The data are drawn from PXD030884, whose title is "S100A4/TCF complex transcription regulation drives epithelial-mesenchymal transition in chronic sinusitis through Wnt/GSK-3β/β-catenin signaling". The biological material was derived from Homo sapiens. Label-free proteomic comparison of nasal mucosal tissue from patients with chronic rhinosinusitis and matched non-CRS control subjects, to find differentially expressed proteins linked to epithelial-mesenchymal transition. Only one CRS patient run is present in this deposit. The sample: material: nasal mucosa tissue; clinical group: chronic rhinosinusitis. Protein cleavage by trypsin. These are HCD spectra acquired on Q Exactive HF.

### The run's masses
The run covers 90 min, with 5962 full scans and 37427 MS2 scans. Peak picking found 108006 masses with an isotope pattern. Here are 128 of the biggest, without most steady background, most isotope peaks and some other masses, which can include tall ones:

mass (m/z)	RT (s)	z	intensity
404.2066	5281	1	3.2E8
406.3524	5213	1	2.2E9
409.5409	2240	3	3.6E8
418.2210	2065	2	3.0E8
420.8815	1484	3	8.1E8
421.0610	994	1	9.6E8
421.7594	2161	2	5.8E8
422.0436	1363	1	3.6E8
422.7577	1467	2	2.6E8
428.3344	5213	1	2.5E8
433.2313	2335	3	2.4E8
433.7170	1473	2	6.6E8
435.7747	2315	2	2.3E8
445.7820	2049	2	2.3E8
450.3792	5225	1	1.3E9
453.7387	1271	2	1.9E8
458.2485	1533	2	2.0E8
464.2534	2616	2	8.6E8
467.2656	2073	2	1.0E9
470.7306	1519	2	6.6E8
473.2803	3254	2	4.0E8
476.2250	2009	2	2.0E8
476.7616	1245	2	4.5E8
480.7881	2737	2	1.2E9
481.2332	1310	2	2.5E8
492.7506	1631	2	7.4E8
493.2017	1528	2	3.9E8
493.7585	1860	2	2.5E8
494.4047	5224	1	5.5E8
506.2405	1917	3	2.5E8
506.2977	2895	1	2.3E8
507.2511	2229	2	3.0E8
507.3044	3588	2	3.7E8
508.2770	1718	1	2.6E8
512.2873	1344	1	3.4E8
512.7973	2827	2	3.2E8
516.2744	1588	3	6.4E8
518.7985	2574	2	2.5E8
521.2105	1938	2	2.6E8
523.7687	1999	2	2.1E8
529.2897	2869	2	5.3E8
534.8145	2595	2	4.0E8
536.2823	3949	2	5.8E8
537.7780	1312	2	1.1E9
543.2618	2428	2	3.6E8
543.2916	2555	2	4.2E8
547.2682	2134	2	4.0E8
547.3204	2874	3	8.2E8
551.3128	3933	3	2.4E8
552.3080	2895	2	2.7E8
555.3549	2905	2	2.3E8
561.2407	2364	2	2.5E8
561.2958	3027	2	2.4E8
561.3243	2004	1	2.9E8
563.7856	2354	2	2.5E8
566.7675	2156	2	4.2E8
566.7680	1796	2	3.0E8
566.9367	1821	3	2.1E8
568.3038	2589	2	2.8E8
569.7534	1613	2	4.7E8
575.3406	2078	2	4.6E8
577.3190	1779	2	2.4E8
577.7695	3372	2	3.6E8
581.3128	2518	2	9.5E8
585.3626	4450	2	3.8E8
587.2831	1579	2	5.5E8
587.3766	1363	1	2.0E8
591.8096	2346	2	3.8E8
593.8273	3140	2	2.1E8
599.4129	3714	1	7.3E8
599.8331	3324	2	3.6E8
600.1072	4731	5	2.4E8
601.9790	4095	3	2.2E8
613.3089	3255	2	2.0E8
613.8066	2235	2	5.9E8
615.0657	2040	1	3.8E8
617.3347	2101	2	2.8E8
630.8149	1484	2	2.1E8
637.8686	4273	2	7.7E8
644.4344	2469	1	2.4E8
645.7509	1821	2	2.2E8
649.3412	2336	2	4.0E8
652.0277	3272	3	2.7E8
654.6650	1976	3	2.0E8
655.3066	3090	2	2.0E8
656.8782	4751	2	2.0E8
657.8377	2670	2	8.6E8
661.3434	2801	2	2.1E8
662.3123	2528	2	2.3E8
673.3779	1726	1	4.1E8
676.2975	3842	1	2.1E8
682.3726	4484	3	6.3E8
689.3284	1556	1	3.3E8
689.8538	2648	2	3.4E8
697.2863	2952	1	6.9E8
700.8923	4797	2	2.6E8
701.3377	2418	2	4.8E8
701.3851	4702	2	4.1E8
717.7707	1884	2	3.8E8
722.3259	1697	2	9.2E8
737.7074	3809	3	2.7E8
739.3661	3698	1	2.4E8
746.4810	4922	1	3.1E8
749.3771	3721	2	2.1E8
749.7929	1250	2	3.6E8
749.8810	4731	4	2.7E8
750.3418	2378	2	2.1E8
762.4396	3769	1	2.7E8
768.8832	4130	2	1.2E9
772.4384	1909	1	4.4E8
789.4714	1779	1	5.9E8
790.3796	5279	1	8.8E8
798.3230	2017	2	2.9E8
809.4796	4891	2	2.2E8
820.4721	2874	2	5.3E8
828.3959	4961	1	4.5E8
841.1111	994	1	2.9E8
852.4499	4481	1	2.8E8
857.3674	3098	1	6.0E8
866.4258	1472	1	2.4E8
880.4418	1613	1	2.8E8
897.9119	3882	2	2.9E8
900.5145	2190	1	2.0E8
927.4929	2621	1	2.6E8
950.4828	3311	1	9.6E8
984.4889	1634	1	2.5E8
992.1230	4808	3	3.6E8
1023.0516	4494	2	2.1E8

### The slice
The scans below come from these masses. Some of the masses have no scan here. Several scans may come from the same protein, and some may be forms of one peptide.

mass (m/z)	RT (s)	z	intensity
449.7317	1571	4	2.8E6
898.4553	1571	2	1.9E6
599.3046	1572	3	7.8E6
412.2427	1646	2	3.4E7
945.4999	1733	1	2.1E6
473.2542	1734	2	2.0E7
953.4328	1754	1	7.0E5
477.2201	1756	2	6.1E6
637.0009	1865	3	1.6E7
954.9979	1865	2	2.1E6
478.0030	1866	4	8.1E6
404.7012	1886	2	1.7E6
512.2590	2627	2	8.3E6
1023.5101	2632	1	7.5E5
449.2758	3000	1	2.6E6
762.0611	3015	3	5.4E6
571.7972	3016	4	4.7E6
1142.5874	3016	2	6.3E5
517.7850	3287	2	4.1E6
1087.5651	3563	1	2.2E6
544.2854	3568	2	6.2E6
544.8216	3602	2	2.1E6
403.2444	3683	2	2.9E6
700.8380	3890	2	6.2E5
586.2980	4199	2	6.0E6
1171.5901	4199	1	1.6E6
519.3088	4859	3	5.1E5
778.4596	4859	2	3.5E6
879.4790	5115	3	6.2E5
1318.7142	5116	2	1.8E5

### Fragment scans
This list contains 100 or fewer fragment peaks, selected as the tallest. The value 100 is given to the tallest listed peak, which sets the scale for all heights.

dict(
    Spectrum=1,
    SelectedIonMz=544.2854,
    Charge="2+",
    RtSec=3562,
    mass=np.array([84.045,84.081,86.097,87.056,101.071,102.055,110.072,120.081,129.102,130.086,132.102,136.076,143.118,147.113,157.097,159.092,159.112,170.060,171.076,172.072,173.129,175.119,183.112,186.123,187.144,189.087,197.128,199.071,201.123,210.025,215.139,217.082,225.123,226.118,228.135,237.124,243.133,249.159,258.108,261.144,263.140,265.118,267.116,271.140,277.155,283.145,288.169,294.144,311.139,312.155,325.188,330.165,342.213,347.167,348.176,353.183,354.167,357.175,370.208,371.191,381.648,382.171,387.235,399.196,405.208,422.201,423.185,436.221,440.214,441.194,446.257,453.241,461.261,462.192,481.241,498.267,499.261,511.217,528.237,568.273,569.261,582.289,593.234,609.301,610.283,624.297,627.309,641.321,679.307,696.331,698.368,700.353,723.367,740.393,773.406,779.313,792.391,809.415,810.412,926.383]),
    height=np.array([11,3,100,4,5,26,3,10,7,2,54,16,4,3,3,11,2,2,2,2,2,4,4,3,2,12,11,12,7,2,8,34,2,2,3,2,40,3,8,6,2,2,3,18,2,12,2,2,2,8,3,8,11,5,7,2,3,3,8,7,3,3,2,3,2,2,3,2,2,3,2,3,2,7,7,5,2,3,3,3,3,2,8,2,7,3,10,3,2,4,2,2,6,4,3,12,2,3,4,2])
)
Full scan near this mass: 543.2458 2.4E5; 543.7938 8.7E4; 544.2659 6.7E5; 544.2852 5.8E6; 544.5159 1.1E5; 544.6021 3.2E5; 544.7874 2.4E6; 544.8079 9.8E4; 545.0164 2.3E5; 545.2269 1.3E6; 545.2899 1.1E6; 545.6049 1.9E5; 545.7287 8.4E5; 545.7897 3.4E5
Assignments:
y1: 132.102
y2: 261.144
y3: 348.176
y4: 461.261
b2: 157.097
b3: 271.140
b4: 370.208
b5: 498.267
b6: 627.309
b7: 740.393
y2-H2O: 243.133
y3-H2O: 330.165
y6-H2O: 700.353
b4-NH3: 353.183
b5-NH3: 481.241
b6-H2O: 609.301
b6-NH3: 610.283
b7-NH3: 723.367
b8-H2O: 809.415
a2: 129.102
a4: 342.213
int. GN: 172.072
int. LS-CO: 173.129
int. LS-H2O: 183.112
int. SE-CO: 189.087
int. SE-H2O: 199.071
int. LS: 201.123
int. SE: 217.082
int. VQ: 228.135
int. QE: 258.108
int. VQE: 357.175
int. QEL: 371.191
int. GNVQ: 399.196
immonium E-H2O: 84.045
immonium L/I: 86.097
immonium N: 87.056
immonium Q: 101.071
immonium E: 102.055
Proposed peptides:
#1 VGNVQELSEL 99%
Source protein: Collagen alpha-3(VI) chain (COL6A3, P12111)

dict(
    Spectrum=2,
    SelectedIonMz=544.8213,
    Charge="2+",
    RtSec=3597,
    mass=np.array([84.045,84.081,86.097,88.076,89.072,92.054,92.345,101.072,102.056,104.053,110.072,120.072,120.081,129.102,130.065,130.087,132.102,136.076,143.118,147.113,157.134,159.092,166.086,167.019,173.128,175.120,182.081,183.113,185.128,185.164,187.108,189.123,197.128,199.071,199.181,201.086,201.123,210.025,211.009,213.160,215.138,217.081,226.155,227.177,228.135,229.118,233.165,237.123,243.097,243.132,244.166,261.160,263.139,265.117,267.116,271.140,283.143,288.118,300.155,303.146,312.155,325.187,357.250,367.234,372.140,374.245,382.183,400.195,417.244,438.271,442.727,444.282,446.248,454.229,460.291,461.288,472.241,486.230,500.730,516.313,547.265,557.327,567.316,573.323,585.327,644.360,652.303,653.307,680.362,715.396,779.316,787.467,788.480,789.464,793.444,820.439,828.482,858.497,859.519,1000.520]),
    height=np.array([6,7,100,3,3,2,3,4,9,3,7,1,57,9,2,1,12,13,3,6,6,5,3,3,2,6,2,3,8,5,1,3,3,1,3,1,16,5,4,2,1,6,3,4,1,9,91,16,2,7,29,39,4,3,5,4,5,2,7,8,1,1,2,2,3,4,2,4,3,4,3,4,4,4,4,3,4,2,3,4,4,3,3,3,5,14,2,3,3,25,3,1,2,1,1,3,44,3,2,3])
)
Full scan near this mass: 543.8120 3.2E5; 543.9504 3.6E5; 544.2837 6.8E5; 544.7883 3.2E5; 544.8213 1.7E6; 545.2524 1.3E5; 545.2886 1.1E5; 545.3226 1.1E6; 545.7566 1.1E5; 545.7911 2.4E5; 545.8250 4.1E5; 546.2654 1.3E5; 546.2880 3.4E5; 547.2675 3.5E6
Assignments:
y1: 147.113
y2: 244.166
y3: 357.250
y4: 444.282
y5: 573.323
y6: 644.360
y7: 715.396
y8: 828.482
b2: 261.160
b3: 374.245
b5: 516.313
y1-H2O: 129.102
y1-NH3: 130.087
y2-H2O: 226.155
a2: 233.165
int. LA-CO: 157.134
int. SL-CO: 173.128
int. SL-H2O: 183.113
int. LA: 185.128
int. ES-H2O: 199.071
int. IL-CO: 199.181
int. AE: 201.086
int. SL: 201.123
int. ES: 217.081
int. IL: 227.177
int. AES: 288.118
immonium E-H2O: 84.045
immonium K-NH3: 84.081
immonium L/I: 86.097
immonium E: 102.056
immonium F: 120.081
Proposed peptides:
#1 FILAAESLPK 99%
Source protein: Collagen alpha-3(VI) chain (COL6A3, P12111)

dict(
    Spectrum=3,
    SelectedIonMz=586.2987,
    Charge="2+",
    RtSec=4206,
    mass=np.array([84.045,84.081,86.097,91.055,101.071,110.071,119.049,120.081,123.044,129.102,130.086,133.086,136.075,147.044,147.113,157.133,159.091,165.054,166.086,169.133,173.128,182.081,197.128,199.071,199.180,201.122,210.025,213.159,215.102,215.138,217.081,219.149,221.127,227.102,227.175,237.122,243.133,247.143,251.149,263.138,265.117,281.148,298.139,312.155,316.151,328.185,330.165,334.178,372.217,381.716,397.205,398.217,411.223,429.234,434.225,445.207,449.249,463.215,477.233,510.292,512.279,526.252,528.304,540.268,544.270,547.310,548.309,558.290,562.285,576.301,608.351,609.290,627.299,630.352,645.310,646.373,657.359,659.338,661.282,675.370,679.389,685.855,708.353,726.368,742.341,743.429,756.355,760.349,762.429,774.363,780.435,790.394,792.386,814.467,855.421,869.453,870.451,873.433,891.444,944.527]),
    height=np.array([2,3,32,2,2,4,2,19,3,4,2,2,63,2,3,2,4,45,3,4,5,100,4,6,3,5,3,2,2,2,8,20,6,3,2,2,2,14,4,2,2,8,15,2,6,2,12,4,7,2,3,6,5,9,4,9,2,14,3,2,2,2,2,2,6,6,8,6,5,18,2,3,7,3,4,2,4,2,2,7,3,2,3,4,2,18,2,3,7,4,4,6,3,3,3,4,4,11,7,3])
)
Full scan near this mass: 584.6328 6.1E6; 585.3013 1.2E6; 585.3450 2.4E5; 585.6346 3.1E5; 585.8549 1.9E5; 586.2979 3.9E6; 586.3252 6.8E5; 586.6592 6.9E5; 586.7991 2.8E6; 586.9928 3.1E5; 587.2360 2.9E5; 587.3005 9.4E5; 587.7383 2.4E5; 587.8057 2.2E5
Assignments:
y1: 182.081
y2: 281.148
b2: 247.143
b3: 334.178
b4: 463.215
b5: 576.301
b6: 675.370
b7: 790.394
b8: 891.444
y2-H2O: 263.138
b4-H2O: 445.207
b5-H2O: 558.290
b6-H2O: 657.359
b8-H2O: 873.433
a2: 219.149
a5: 548.309
int. TV-CO: 173.128
int. SE-H2O: 199.071
int. TV: 201.122
int. IV: 213.159
int. VD: 215.102
int. EI-CO: 215.138
int. SE: 217.081
int. EI: 243.133
int. VSE-H2O: 298.139
int. SEI-H2O: 312.155
int. VSE: 316.151
int. IVD: 328.185
int. SEI: 330.165
int. VSEI: 429.234
immonium E-H2O: 84.045
immonium L/I: 86.097
immonium F: 120.081
immonium Y: 136.075
Proposed peptides:
#1 FVSEIVDTVY 99%
Source protein: Collagen alpha-3(VI) chain (COL6A3, P12111)

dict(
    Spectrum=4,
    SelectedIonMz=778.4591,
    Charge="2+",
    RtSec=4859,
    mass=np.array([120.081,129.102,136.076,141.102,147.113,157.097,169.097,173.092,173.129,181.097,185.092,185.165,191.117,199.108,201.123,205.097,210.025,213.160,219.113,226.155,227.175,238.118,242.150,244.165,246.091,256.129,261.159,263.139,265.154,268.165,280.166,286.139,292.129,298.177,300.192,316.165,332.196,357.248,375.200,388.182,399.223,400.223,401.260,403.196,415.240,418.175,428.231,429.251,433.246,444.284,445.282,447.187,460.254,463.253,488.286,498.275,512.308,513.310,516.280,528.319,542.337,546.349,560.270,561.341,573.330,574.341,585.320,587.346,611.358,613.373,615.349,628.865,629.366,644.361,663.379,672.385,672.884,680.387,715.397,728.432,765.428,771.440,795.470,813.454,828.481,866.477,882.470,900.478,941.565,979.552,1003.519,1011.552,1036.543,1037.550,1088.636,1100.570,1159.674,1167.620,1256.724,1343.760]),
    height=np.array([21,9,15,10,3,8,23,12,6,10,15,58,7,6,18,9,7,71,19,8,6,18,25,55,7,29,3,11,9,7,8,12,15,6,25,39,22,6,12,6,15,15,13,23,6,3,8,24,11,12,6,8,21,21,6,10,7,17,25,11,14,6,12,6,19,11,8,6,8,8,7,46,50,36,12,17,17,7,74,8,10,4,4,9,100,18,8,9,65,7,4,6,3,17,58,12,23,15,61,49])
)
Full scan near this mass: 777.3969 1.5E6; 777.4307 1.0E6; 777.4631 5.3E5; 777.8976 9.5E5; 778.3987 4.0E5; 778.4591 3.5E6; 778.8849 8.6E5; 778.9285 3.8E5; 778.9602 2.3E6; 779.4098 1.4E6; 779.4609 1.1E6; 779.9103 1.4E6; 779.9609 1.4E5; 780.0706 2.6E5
Compared with scan 2, this peptide measures about 467.28 Da heavier. The peaks in common include scan 2's y1, y2, y3, y4, y6, y7 and y8. Shifted by that mass: that scan's b2 to 728.432 (b7 here).
Assignments:
y1: 147.113
y2: 244.165
y3: 357.248
y4: 444.284
y6: 644.361
y7: 715.397
y8: 828.481
y9: 941.565
y10: 1088.636
y11: 1159.674
y12: 1256.724
y12++: 628.865
y13: 1343.760
y13++: 672.385
b2: 213.160
b3: 300.192
b6: 615.349
b7: 728.432
y1-H2O: 129.102
y2-H2O: 226.155
y13-H2O++: 663.379
a2: 185.165
int. PA-CO: 141.102
int. SP-CO: 157.097
int. PA: 169.097
int. LS-CO: 173.129
int. SP: 185.092
int. AF-CO: 191.117
int. LS: 201.123
int. AF: 219.113
int. IL: 227.175
int. SPA-H2O: 238.118
int. SPA: 256.129
int. FI: 261.159
int. LSP-H2O: 280.166
int. LSP: 298.177
int. PAF: 316.165
int. AFI: 332.196
int. SPAF: 403.196
int. PAFI: 429.251
int. AFIL: 445.282
int. PAFIL: 542.337
int. PAFILA: 613.373
immonium F: 120.081
y12++ isotope: 629.366
y13++ isotope: 672.884
Proposed peptides:
#1 VLSPAFILAAESLPK 99%
Source protein: Collagen alpha-3(VI) chain (COL6A3, P12111)

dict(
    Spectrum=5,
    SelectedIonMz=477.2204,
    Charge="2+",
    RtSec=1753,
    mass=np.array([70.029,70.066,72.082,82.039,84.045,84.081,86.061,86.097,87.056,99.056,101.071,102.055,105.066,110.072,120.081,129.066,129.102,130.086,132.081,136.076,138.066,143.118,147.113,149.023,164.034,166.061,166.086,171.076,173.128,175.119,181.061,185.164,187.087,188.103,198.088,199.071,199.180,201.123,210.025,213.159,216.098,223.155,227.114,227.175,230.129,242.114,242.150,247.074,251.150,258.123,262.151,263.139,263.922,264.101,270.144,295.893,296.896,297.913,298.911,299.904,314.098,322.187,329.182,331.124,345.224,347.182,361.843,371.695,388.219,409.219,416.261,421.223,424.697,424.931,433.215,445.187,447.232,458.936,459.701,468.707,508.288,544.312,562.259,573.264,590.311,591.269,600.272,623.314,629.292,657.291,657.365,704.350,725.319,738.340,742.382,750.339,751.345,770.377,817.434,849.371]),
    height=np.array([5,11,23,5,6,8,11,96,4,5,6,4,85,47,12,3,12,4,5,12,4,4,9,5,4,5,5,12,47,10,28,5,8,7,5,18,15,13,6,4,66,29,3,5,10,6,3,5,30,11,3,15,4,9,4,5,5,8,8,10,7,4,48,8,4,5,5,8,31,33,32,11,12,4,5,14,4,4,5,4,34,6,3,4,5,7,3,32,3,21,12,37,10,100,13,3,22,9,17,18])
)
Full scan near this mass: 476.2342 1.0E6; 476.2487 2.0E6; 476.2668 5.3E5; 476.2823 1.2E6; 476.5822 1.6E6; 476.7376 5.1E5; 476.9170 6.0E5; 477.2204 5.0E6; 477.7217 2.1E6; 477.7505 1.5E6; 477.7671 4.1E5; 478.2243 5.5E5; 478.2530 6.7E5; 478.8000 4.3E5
Assignments:
y1: 166.086
y2: 322.187
y3: 409.219
y4: 508.288
y5: 623.314
y6: 738.340
b2: 216.098
b3: 331.124
y7-NH3: 849.371
y7-H2O++: 424.697
b2-H2O: 198.088
b2-NH3: 199.071
b3-NH3: 314.098
a2: 188.103
parent-NH3++: 468.707
immonium V: 72.082
immonium Q-NH3: 84.045
immonium Q: 101.071
immonium F: 120.081
Proposed peptides:
#1 SQDDVSRF 99%
Source protein: Collagen alpha-3(VI) chain (COL6A3, P12111)

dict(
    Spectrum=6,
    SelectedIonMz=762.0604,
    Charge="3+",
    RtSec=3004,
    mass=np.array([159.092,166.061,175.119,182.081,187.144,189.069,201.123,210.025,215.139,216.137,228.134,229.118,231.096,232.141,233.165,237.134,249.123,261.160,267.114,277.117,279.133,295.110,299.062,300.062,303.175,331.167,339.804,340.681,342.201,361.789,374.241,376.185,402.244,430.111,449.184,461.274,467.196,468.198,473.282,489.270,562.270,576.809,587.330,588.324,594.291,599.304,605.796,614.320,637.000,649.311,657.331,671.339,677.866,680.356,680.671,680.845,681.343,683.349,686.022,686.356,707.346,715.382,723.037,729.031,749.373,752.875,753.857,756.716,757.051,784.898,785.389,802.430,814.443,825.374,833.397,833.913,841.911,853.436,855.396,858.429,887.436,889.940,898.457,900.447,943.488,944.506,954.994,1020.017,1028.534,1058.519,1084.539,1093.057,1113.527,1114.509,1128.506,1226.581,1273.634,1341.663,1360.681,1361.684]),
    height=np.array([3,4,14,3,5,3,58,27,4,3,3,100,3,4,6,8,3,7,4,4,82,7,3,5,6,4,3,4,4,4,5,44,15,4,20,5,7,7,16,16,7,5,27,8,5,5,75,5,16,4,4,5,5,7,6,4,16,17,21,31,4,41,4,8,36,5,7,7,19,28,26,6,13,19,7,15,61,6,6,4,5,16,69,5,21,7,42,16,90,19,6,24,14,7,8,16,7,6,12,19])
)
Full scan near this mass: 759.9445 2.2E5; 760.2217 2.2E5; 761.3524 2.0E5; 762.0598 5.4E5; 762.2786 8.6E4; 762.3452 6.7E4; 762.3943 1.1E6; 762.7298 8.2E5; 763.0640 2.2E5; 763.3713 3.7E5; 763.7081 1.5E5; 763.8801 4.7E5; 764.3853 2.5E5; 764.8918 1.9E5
Assignments:
y1: 175.119
y2: 303.175
y3: 402.244
y4: 473.282
y5: 587.330
y6: 715.382
y7: 814.443
y8: 943.488
y9: 1058.519
y11: 1273.634
y12: 1360.681
y12++: 680.845
y13++: 749.373
y14++: 784.898
y15++: 841.911
y16++: 898.457
y17++: 954.994
y17+++: 637.000
y18++: 1028.534
y18+++: 686.022
y19++: 1093.057
y19+++: 729.031
b2: 229.118
b3: 376.185
b4: 489.270
b12: 1341.663
b12++: 671.339
b14++: 785.389
y15-NH3++: 833.397
y16-NH3++: 889.940
y18-NH3++: 1020.017
y19-NH3++: 1084.539
a2: 201.123
a4: 461.274
int. LN: 228.134
int. FL-CO: 233.165
int. EF-CO: 249.123
int. FL: 261.160
int. EF: 277.117
int. FLL: 374.241
y18+++ isotope: 686.356
y12 isotope: 1361.684
Proposed peptides:
#1 VEFLLNAHSSKDEVQNAVQR 99%
Source protein: Collagen alpha-3(VI) chain (COL6A3, P12111)

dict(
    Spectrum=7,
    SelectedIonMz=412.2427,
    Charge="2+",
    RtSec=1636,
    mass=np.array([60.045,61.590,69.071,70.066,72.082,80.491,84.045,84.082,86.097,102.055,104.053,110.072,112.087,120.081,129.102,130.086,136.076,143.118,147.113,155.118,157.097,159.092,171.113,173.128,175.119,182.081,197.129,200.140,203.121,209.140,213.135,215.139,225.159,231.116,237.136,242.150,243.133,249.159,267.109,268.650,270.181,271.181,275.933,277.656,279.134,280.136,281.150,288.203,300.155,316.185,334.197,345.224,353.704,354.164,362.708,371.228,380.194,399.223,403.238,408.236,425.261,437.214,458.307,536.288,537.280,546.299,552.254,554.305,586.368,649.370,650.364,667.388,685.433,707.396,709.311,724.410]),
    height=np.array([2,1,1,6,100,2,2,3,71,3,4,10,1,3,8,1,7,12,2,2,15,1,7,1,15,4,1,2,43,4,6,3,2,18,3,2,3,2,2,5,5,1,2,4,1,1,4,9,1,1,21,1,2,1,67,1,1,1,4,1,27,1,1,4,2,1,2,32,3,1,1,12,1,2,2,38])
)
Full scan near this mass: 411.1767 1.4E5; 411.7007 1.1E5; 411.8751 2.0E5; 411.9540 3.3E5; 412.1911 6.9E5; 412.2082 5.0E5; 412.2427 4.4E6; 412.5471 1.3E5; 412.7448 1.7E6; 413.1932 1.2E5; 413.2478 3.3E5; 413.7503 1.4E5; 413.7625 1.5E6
Assignments:
y1: 175.119
y2: 288.203
y3: 425.261
y4: 554.305
y4++: 277.656
y5: 667.388
y5++: 334.197
y6: 724.410
y6++: 362.708
b2: 157.097
b3: 270.181
b4: 399.223
b5: 536.288
b6: 649.370
y3-NH3: 408.236
y4-NH3: 537.280
y4-H2O++: 268.650
y5-NH3: 650.364
y6-H2O++: 353.704
b6-H2O++: 316.185
a2: 129.102
a4: 371.228
parent-H2O++: 403.238
int. GL-CO: 143.118
int. GL: 171.113
int. LE-CO: 215.139
int. LE: 243.133
int. EH: 267.109
int. GLE: 300.155
int. LEH: 380.194
int. GLEH: 437.214
immonium V: 72.082
immonium E-H2O: 84.045
immonium L/I: 86.097
immonium E: 102.055
immonium H: 110.072
immonium R-NH3: 112.087
Proposed peptides:
#1 VGLEHLR 99%
Source protein: Collagen alpha-3(VI) chain (COL6A3, P12111)

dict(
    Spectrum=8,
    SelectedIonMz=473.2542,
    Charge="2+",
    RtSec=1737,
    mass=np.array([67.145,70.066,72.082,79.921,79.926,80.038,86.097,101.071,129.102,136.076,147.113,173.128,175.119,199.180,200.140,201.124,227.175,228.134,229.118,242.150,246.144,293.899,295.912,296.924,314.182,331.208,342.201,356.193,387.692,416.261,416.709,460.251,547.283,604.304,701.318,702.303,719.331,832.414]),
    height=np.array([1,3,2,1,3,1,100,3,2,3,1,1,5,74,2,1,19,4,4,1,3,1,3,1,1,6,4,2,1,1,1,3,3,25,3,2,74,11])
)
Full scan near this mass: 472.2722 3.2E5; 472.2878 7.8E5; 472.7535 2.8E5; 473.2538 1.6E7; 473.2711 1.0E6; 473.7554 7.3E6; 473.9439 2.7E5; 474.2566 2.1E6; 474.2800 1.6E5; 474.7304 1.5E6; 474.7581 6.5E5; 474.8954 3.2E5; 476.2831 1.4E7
Assignments:
y1: 175.119
y3: 331.208
y4: 460.251
y5: 547.283
y6: 604.304
y7: 719.331
y8: 832.414
y8++: 416.709
b2: 227.175
b3: 342.201
y3-NH3: 314.182
y7-H2O: 701.318
y7-NH3: 702.303
a2: 199.180
int. LD-CO: 201.124
int. LD: 229.118
immonium V: 72.082
immonium L/I: 86.097
Proposed peptides:
#1 LLDGSEGVR 99%
Source protein: Collagen alpha-3(VI) chain (COL6A3, P12111)

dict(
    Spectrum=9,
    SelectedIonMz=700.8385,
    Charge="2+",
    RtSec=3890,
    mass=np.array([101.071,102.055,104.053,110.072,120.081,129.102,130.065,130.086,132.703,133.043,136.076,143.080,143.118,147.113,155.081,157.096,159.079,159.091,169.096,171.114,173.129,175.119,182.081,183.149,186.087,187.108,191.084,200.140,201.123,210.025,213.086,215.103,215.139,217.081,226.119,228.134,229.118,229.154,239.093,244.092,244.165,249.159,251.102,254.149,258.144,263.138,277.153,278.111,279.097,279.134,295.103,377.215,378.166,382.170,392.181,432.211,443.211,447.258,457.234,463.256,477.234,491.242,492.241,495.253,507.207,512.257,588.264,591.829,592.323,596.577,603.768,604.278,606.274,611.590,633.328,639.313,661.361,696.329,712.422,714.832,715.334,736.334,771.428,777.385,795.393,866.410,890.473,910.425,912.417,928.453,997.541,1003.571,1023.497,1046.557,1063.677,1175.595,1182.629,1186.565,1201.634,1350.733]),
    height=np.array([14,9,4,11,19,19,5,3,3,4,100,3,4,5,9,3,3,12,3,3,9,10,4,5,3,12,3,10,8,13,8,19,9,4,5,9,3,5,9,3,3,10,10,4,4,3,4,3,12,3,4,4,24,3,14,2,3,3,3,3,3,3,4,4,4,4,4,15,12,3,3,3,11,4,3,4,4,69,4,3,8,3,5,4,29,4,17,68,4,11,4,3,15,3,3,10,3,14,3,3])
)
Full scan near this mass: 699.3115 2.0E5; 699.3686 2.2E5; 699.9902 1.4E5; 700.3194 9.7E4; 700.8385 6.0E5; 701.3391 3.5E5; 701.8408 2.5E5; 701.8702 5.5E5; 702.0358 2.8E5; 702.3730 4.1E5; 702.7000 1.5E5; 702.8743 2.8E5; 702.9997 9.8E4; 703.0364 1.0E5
Assignments:
y1: 175.119
y3: 377.215
y4: 492.241
y5: 639.313
y6: 696.329
y7: 795.393
y8: 910.425
y9: 1023.497
y9++: 512.257
y10: 1186.565
b2: 215.103
b3: 378.166
b4: 491.242
b5: 606.274
y7-H2O: 777.385
b5-H2O: 588.264
a2: 187.108
a4: 463.256
int. VG-CO: 129.102
int. VG: 157.096
int. LD-CO: 201.123
int. DT: 217.081
int. LD: 229.118
int. YL-CO: 249.159
int. DY-CO: 251.102
int. YL: 277.153
int. DY: 279.097
int. DYL: 392.181
int. DYLD: 507.207
immonium F: 120.081
immonium Y: 136.076
Proposed peptides:
#1 VDYLDVGFDTTR 99%
Source protein: Collagen alpha-3(VI) chain (COL6A3, P12111)

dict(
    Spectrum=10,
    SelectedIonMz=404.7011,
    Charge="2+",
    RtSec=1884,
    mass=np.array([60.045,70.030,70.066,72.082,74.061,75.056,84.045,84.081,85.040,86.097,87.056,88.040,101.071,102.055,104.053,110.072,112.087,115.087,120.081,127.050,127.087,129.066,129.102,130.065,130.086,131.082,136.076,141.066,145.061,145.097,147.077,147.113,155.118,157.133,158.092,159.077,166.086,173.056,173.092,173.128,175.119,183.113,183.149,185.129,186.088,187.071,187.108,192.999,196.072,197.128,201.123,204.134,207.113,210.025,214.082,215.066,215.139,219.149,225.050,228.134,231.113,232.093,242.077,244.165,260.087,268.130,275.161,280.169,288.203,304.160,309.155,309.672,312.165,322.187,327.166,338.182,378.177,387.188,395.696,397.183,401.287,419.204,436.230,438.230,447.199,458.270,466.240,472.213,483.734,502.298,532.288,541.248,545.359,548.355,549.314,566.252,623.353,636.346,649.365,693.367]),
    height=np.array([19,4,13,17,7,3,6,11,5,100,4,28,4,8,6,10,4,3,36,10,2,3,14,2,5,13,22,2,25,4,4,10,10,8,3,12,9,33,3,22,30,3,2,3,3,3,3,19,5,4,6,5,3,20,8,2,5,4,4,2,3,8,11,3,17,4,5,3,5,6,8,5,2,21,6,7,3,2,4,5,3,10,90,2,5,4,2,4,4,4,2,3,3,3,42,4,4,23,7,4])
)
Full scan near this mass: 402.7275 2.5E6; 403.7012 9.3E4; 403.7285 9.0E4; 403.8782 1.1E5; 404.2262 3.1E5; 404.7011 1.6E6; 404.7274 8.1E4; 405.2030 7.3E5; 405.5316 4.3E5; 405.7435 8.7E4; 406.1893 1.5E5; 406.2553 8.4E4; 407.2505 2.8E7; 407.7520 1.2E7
Assignments:
y1: 175.119
y2: 322.187
y3: 436.230
y4: 549.314
y4++: 275.161
y5: 636.346
y6: 693.367
b2: 173.056
b3: 260.087
y1-NH3: 158.092
y3-NH3: 419.204
y4-NH3: 532.288
y5-H2O++: 309.672
y6-H2O++: 338.182
b3-H2O: 242.077
a1: 88.040
a2: 145.061
a3: 232.093
parent-H2O++: 395.696
int. SI-CO: 173.128
int. SI-H2O: 183.113
int. SI: 201.123
int. IN: 228.134
immonium S: 60.045
immonium L/I: 86.097
immonium N: 87.056
immonium R-NH3: 112.087
immonium F: 120.081
Proposed peptides:
#1 DGSINFR 99%
Source protein: Collagen alpha-3(VI) chain (COL6A3, P12111)

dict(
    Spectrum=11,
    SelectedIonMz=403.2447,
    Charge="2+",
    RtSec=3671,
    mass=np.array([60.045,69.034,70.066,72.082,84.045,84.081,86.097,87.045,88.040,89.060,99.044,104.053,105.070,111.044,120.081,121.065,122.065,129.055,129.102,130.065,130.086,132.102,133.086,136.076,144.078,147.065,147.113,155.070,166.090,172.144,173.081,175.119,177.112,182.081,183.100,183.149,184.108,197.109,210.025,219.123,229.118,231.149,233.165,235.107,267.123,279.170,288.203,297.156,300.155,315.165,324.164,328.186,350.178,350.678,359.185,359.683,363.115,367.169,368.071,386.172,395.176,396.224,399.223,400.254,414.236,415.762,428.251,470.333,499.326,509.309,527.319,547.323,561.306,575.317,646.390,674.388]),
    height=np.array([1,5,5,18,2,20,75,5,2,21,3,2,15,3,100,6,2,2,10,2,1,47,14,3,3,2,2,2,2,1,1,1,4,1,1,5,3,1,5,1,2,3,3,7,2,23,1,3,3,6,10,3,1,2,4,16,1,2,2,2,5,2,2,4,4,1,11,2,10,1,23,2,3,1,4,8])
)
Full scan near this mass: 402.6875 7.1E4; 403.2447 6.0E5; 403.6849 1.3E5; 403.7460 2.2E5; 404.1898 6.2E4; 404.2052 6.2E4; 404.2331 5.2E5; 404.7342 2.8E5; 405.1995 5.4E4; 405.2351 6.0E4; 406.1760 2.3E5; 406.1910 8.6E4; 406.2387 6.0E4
Assignments:
y1: 132.102
y2: 279.170
b3: 315.165
b4: 428.251
b5: 527.319
b6: 674.388
b3-H2O: 297.156
b5-H2O: 509.309
a2: 172.144
a4: 400.254
a5: 499.326
a6: 646.390
int. DI: 229.118
int. ADI: 300.155
int. DIV: 328.186
int. ADIV: 399.223
immonium V: 72.082
immonium K-NH3: 84.081
immonium L/I: 86.097
immonium D: 88.040
immonium F: 120.081
Proposed peptides:
#1 KADIVFL 75%
#2 anything else 25%
Source protein: Collagen alpha-3(VI) chain (COL6A3, P12111) (or a close relative), if the peptide is right

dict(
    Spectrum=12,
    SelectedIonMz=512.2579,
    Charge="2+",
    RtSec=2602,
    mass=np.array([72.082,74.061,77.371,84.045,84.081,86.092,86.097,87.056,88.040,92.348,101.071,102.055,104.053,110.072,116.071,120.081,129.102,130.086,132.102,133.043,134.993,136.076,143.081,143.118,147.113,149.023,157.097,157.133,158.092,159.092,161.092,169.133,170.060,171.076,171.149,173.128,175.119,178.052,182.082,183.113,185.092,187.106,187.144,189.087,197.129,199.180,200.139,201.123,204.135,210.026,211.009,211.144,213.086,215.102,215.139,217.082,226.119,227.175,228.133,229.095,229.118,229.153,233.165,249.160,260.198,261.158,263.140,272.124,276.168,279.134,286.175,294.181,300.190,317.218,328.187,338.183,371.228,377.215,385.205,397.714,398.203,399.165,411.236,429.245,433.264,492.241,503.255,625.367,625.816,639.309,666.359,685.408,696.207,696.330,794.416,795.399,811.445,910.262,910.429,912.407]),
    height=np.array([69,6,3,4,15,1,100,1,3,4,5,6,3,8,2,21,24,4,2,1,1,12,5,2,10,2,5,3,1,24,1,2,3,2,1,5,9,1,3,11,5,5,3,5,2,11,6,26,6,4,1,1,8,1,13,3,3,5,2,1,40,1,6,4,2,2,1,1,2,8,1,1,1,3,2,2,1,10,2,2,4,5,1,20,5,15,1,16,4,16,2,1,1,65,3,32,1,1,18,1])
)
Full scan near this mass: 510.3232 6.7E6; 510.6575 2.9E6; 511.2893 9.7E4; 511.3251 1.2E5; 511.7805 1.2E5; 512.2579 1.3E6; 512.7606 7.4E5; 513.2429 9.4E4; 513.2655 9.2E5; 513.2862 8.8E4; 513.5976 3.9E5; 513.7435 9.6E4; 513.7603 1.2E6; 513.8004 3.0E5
Relative to scan 9, this peptide measures about 377.16 Da lighter. Shared peaks include scan 9's y1, y3, y4, y5, y6, y7 and y8. Moved by the same mass: that scan's b5 to 229.118 (b2 here).
Assignments:
y1: 175.119
y2: 276.168
y3: 377.215
y4: 492.241
y5: 639.309
y6: 696.330
y7: 795.399
y7++: 398.203
y8: 910.429
b2: 229.118
b3: 328.187
b4: 385.205
y1-NH3: 158.092
a2: 201.123
a3: 300.190
parent-H2O++: 503.255
int. VG-CO: 129.102
int. VG: 157.097
int. DV-CO: 187.106
int. DT-CO: 189.087
int. DV: 215.102
int. DT: 217.082
int. DVG: 272.124
immonium V: 72.082
immonium T: 74.061
immonium L/I: 86.097
immonium D: 88.040
immonium F: 120.081
Proposed peptides:
#1 LDVGFDTTR 99%
Source protein: Collagen alpha-3(VI) chain (COL6A3, P12111)

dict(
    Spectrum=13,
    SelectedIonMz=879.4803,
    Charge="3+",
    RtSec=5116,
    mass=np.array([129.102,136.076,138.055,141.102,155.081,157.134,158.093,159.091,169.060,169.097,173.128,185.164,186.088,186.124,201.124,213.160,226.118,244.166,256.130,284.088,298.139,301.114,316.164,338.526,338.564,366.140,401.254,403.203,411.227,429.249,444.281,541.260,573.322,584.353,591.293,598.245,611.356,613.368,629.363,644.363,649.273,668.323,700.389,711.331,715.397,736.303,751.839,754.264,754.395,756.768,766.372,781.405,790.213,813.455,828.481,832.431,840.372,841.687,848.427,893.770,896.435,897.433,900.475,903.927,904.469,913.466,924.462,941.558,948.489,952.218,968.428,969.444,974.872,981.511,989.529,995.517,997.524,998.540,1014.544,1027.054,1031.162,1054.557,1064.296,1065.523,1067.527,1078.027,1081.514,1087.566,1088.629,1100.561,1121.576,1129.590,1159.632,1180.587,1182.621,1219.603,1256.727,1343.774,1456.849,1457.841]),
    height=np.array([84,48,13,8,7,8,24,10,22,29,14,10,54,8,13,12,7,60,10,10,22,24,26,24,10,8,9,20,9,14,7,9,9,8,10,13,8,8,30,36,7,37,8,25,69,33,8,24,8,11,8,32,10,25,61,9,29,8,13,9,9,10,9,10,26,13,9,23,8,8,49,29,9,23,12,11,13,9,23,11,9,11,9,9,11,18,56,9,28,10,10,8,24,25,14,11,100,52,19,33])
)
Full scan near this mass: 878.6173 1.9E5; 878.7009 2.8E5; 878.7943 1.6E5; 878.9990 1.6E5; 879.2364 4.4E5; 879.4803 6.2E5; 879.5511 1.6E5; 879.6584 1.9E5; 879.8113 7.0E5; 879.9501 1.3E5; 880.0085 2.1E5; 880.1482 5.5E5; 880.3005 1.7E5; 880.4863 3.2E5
Against scan 4, this peptide measures about 1080.52 Da heavier. Recurring here: scan 4's y4, y6, y7, y8, y9, y10, y12 and y13.
Assignments:
y2: 244.166
y4: 444.281
y5: 573.322
y6: 644.363
y7: 715.397
y8: 828.481
y9: 941.558
y10: 1088.629
y12: 1256.727
y13: 1343.774
y14: 1456.849
b2: 186.088
b3: 301.114
b6: 598.245
b7: 711.331
b8: 840.372
b9: 968.428
b10: 1081.514
b11: 1180.587
y1-H2O: 129.102
b2-NH3: 169.060
b3-NH3: 284.088
a2: 158.093
int. PA-CO: 141.102
int. PA: 169.097
int. LS-CO: 173.128
int. IV-CO: 185.164
int. LS: 201.124
int. IV: 213.160
int. SPA: 256.130
int. PAE: 298.139
int. PAF: 316.164
int. PAEL: 411.227
int. PAFI: 429.249
int. PAFILA: 613.368
int. PAELEQ: 668.323
y14 isotope: 1457.841
Proposed peptides:
#1 NADPAELEQIVLSPAFILAAESLPK 99%
Source protein: Collagen alpha-3(VI) chain (COL6A3, P12111)

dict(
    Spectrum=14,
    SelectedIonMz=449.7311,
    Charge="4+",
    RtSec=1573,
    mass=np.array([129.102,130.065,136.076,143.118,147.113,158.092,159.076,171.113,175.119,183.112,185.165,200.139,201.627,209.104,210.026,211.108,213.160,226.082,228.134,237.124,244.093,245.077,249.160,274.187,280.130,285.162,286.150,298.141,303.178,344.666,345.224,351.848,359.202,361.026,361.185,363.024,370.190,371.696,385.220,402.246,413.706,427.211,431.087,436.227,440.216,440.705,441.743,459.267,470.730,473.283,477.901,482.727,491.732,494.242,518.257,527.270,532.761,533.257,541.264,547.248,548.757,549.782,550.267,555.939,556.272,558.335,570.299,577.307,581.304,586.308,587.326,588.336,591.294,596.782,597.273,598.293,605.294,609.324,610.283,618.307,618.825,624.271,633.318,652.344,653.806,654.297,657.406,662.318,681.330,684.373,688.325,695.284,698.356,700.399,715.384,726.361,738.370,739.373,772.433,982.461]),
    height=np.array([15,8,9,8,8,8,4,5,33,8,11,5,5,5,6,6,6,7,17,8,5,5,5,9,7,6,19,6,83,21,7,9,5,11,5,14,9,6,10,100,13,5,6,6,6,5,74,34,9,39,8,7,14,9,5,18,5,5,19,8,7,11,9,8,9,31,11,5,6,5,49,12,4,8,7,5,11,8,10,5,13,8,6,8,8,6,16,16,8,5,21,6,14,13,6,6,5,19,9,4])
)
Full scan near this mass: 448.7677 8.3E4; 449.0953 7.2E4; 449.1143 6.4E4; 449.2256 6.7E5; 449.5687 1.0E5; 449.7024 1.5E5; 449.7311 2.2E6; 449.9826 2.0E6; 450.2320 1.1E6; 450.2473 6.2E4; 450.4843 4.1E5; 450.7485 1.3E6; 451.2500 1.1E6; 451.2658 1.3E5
Against scan 6, the neutral mass is about 488.26 Da lighter. Shared peaks include that scan's y1, y2, y3, y4, y5 and y6. Moved by the same mass, divided by the ion's charge: that scan's b12++ to 427.211 (b8++ here), b14++ to 541.264 (b10++ here).
Assignments:
y1: 175.119
y2: 303.178
y3: 402.246
y3++: 201.627
y4: 473.283
y5: 587.326
y6: 715.384
b2: 228.134
b4: 436.227
b8++: 427.211
b9: 982.461
b9++: 491.732
b10++: 541.264
b10+++: 361.185
b11++: 605.294
b12++: 662.318
y1-NH3: 158.092
y2-NH3: 286.150
y3-NH3: 385.220
y5-NH3: 570.299
y6-NH3: 698.356
b2-NH3: 211.108
b9-H2O++: 482.727
b11-NH3++: 596.782
b12-NH3++: 653.806
b14-H2O++: 738.370
a2: 200.139
int. AV-CO: 143.118
int. AV: 171.113
int. AH: 209.104
int. DE: 245.077
Proposed peptides:
#1 LNAHSSKDEVQNAVQR 99%
Source protein: Collagen alpha-3(VI) chain (COL6A3, P12111)

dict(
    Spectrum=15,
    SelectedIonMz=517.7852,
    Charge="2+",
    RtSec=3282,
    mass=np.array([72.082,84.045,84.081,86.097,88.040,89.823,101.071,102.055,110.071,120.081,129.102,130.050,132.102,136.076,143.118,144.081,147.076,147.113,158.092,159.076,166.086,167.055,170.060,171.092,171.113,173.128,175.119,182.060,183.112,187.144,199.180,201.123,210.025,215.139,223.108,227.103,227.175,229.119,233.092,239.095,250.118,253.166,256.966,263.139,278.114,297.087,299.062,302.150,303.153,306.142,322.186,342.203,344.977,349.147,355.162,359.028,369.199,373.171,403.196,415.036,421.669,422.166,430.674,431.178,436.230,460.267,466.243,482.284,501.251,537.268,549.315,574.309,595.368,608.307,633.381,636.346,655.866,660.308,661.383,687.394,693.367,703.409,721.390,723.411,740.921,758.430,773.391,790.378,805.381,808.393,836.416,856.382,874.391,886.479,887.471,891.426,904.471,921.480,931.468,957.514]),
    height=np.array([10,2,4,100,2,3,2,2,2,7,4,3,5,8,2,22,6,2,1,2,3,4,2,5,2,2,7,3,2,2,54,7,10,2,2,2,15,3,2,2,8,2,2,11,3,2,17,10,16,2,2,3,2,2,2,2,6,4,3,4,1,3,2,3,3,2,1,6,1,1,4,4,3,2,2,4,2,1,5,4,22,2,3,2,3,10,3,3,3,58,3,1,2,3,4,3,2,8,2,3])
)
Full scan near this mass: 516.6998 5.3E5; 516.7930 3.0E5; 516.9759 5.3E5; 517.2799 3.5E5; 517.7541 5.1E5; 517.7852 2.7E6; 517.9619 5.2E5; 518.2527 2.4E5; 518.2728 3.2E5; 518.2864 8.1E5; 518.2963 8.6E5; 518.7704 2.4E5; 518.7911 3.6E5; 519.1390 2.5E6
Against scan 10, the neutral mass is about 226.17 Da heavier. Shared peaks include that scan's y1, y2, y3, y4, y5 and y6.
Assignments:
y1: 175.119
y2: 322.186
y3: 436.230
y4: 549.315
y5: 636.346
y6: 693.367
y7: 808.393
y8: 921.480
b2: 227.175
b3: 342.203
y1-NH3: 158.092
y7-H2O: 790.378
a2: 199.180
int. SI-CO: 173.128
int. SI-H2O: 183.112
int. SI: 201.123
int. LD: 229.119
int. LDGS: 373.171
immonium L/I: 86.097
immonium D: 88.040
immonium F: 120.081
Proposed peptides:
#1 LLDGSINFR 99%
Source protein: Collagen alpha-3(VI) chain (COL6A3, P12111)

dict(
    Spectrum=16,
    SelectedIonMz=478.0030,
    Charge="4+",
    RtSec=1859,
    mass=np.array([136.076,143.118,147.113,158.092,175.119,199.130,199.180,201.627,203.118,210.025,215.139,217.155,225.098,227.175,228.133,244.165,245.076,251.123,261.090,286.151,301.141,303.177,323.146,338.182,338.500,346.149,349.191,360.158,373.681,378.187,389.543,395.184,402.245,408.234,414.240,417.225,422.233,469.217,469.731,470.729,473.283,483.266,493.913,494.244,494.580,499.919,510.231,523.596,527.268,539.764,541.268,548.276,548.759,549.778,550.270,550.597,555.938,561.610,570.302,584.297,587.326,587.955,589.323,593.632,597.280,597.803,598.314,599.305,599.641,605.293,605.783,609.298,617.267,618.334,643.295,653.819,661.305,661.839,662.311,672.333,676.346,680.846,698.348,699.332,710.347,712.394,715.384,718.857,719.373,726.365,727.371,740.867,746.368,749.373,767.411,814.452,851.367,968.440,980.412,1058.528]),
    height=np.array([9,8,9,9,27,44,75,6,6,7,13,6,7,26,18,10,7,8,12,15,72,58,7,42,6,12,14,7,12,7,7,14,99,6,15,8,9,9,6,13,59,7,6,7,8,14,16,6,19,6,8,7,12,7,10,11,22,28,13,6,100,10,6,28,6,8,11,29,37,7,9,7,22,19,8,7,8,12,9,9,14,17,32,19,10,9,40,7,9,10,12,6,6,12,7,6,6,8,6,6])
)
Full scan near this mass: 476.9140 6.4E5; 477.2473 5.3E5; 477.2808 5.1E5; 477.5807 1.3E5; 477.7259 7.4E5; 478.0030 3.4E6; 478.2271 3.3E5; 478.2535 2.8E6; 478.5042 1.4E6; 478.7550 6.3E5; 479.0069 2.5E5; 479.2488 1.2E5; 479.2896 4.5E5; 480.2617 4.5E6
Against scan 14, this peptide measures about 113.09 Da heavier. Shared peaks include scan 14's y1, y2, y3, y3++, y4, y5 and y6. Moved by the same mass, divided by the ion's charge: scan 14's b9++ to 548.276 (b10++ here), b10++ to 597.803 (b11++ here), b11++ to 661.839 (b12++ here), b12++ to 718.857 (b13++ here).
Assignments:
y1: 175.119
y2: 303.177
y3: 402.245
y3++: 201.627
y4: 473.283
y5: 587.326
y6: 715.384
y7: 814.452
y9: 1058.528
y12++: 680.846
y13++: 749.373
y13+++: 499.919
y14+++: 523.596
y15+++: 561.610
y16+++: 599.305
b2: 227.175
b10++: 548.276
b11++: 597.803
b12++: 661.839
b13++: 718.857
y1-NH3: 158.092
y2-NH3: 286.151
y5-NH3: 570.302
y12-NH3++: 672.333
y13-NH3++: 740.867
b6-H2O: 618.334
b10-NH3++: 539.764
b13-NH3++: 710.347
a2: 199.180
int. HS: 225.098
int. LN: 228.133
int. DE: 245.076
int. NAH: 323.146
y16+++ isotope: 599.641
Proposed peptides:
#1 LLNAHSSKDEVQNAVQR 99%
Source protein: Collagen alpha-3(VI) chain (COL6A3, P12111)

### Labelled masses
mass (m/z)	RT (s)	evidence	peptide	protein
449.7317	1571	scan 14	LNAHSSKDEVQNAVQR	COL6A3
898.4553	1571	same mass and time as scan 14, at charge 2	LNAHSSKDEVQNAVQR	COL6A3
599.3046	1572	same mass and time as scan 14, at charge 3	LNAHSSKDEVQNAVQR	COL6A3
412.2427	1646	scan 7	VGLEHLR	COL6A3
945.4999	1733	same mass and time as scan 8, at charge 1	LLDGSEGVR	COL6A3
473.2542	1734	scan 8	LLDGSEGVR	COL6A3
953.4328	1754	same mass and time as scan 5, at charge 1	SQDDVSRF	COL6A3
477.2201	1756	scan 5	SQDDVSRF	COL6A3
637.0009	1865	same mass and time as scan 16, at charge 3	LLNAHSSKDEVQNAVQR	COL6A3
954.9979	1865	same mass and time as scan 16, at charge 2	LLNAHSSKDEVQNAVQR	COL6A3
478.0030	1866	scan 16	LLNAHSSKDEVQNAVQR	COL6A3
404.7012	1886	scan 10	DGSINFR	COL6A3
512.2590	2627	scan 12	LDVGFDTTR	COL6A3
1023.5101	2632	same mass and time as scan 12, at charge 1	LDVGFDTTR	COL6A3
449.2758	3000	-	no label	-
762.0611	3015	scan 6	VEFLLNAHSSKDEVQNAVQR	COL6A3
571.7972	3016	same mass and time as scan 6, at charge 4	VEFLLNAHSSKDEVQNAVQR	COL6A3
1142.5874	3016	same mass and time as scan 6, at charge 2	VEFLLNAHSSKDEVQNAVQR	COL6A3
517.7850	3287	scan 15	LLDGSINFR	COL6A3
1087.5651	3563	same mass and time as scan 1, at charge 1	VGNVQELSEL	COL6A3
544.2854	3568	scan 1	VGNVQELSEL	COL6A3
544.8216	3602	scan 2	FILAAESLPK	COL6A3
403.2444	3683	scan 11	KADIVFL (uncertain)	COL6A3 (or a close relative), if the peptide is right
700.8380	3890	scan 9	VDYLDVGFDTTR	COL6A3
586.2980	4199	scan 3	FVSEIVDTVY	COL6A3
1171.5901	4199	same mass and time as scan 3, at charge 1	FVSEIVDTVY	COL6A3
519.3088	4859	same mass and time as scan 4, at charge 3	VLSPAFILAAESLPK	COL6A3
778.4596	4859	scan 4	VLSPAFILAAESLPK	COL6A3
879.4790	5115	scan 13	NADPAELEQIVLSPAFILAAESLPK	COL6A3
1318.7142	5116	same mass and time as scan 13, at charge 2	NADPAELEQIVLSPAFILAAESLPK	COL6A3

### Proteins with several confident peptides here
- Scans 1, 2, 3, 4, 5, 6, 7, 8, 9, 10, 12, 13, 14, 15 and 16: 15 peptides of Collagen alpha-3(VI) chain (COL6A3, P12111). These scans cover residues 977-1001, 1033-1041, 1259-1270, 1282-1301, 1552-1559, 1643-1651, 1661-1670, 1721-1727 and 1799-1808 of its 3177 residues. Scan 11 may belong here too.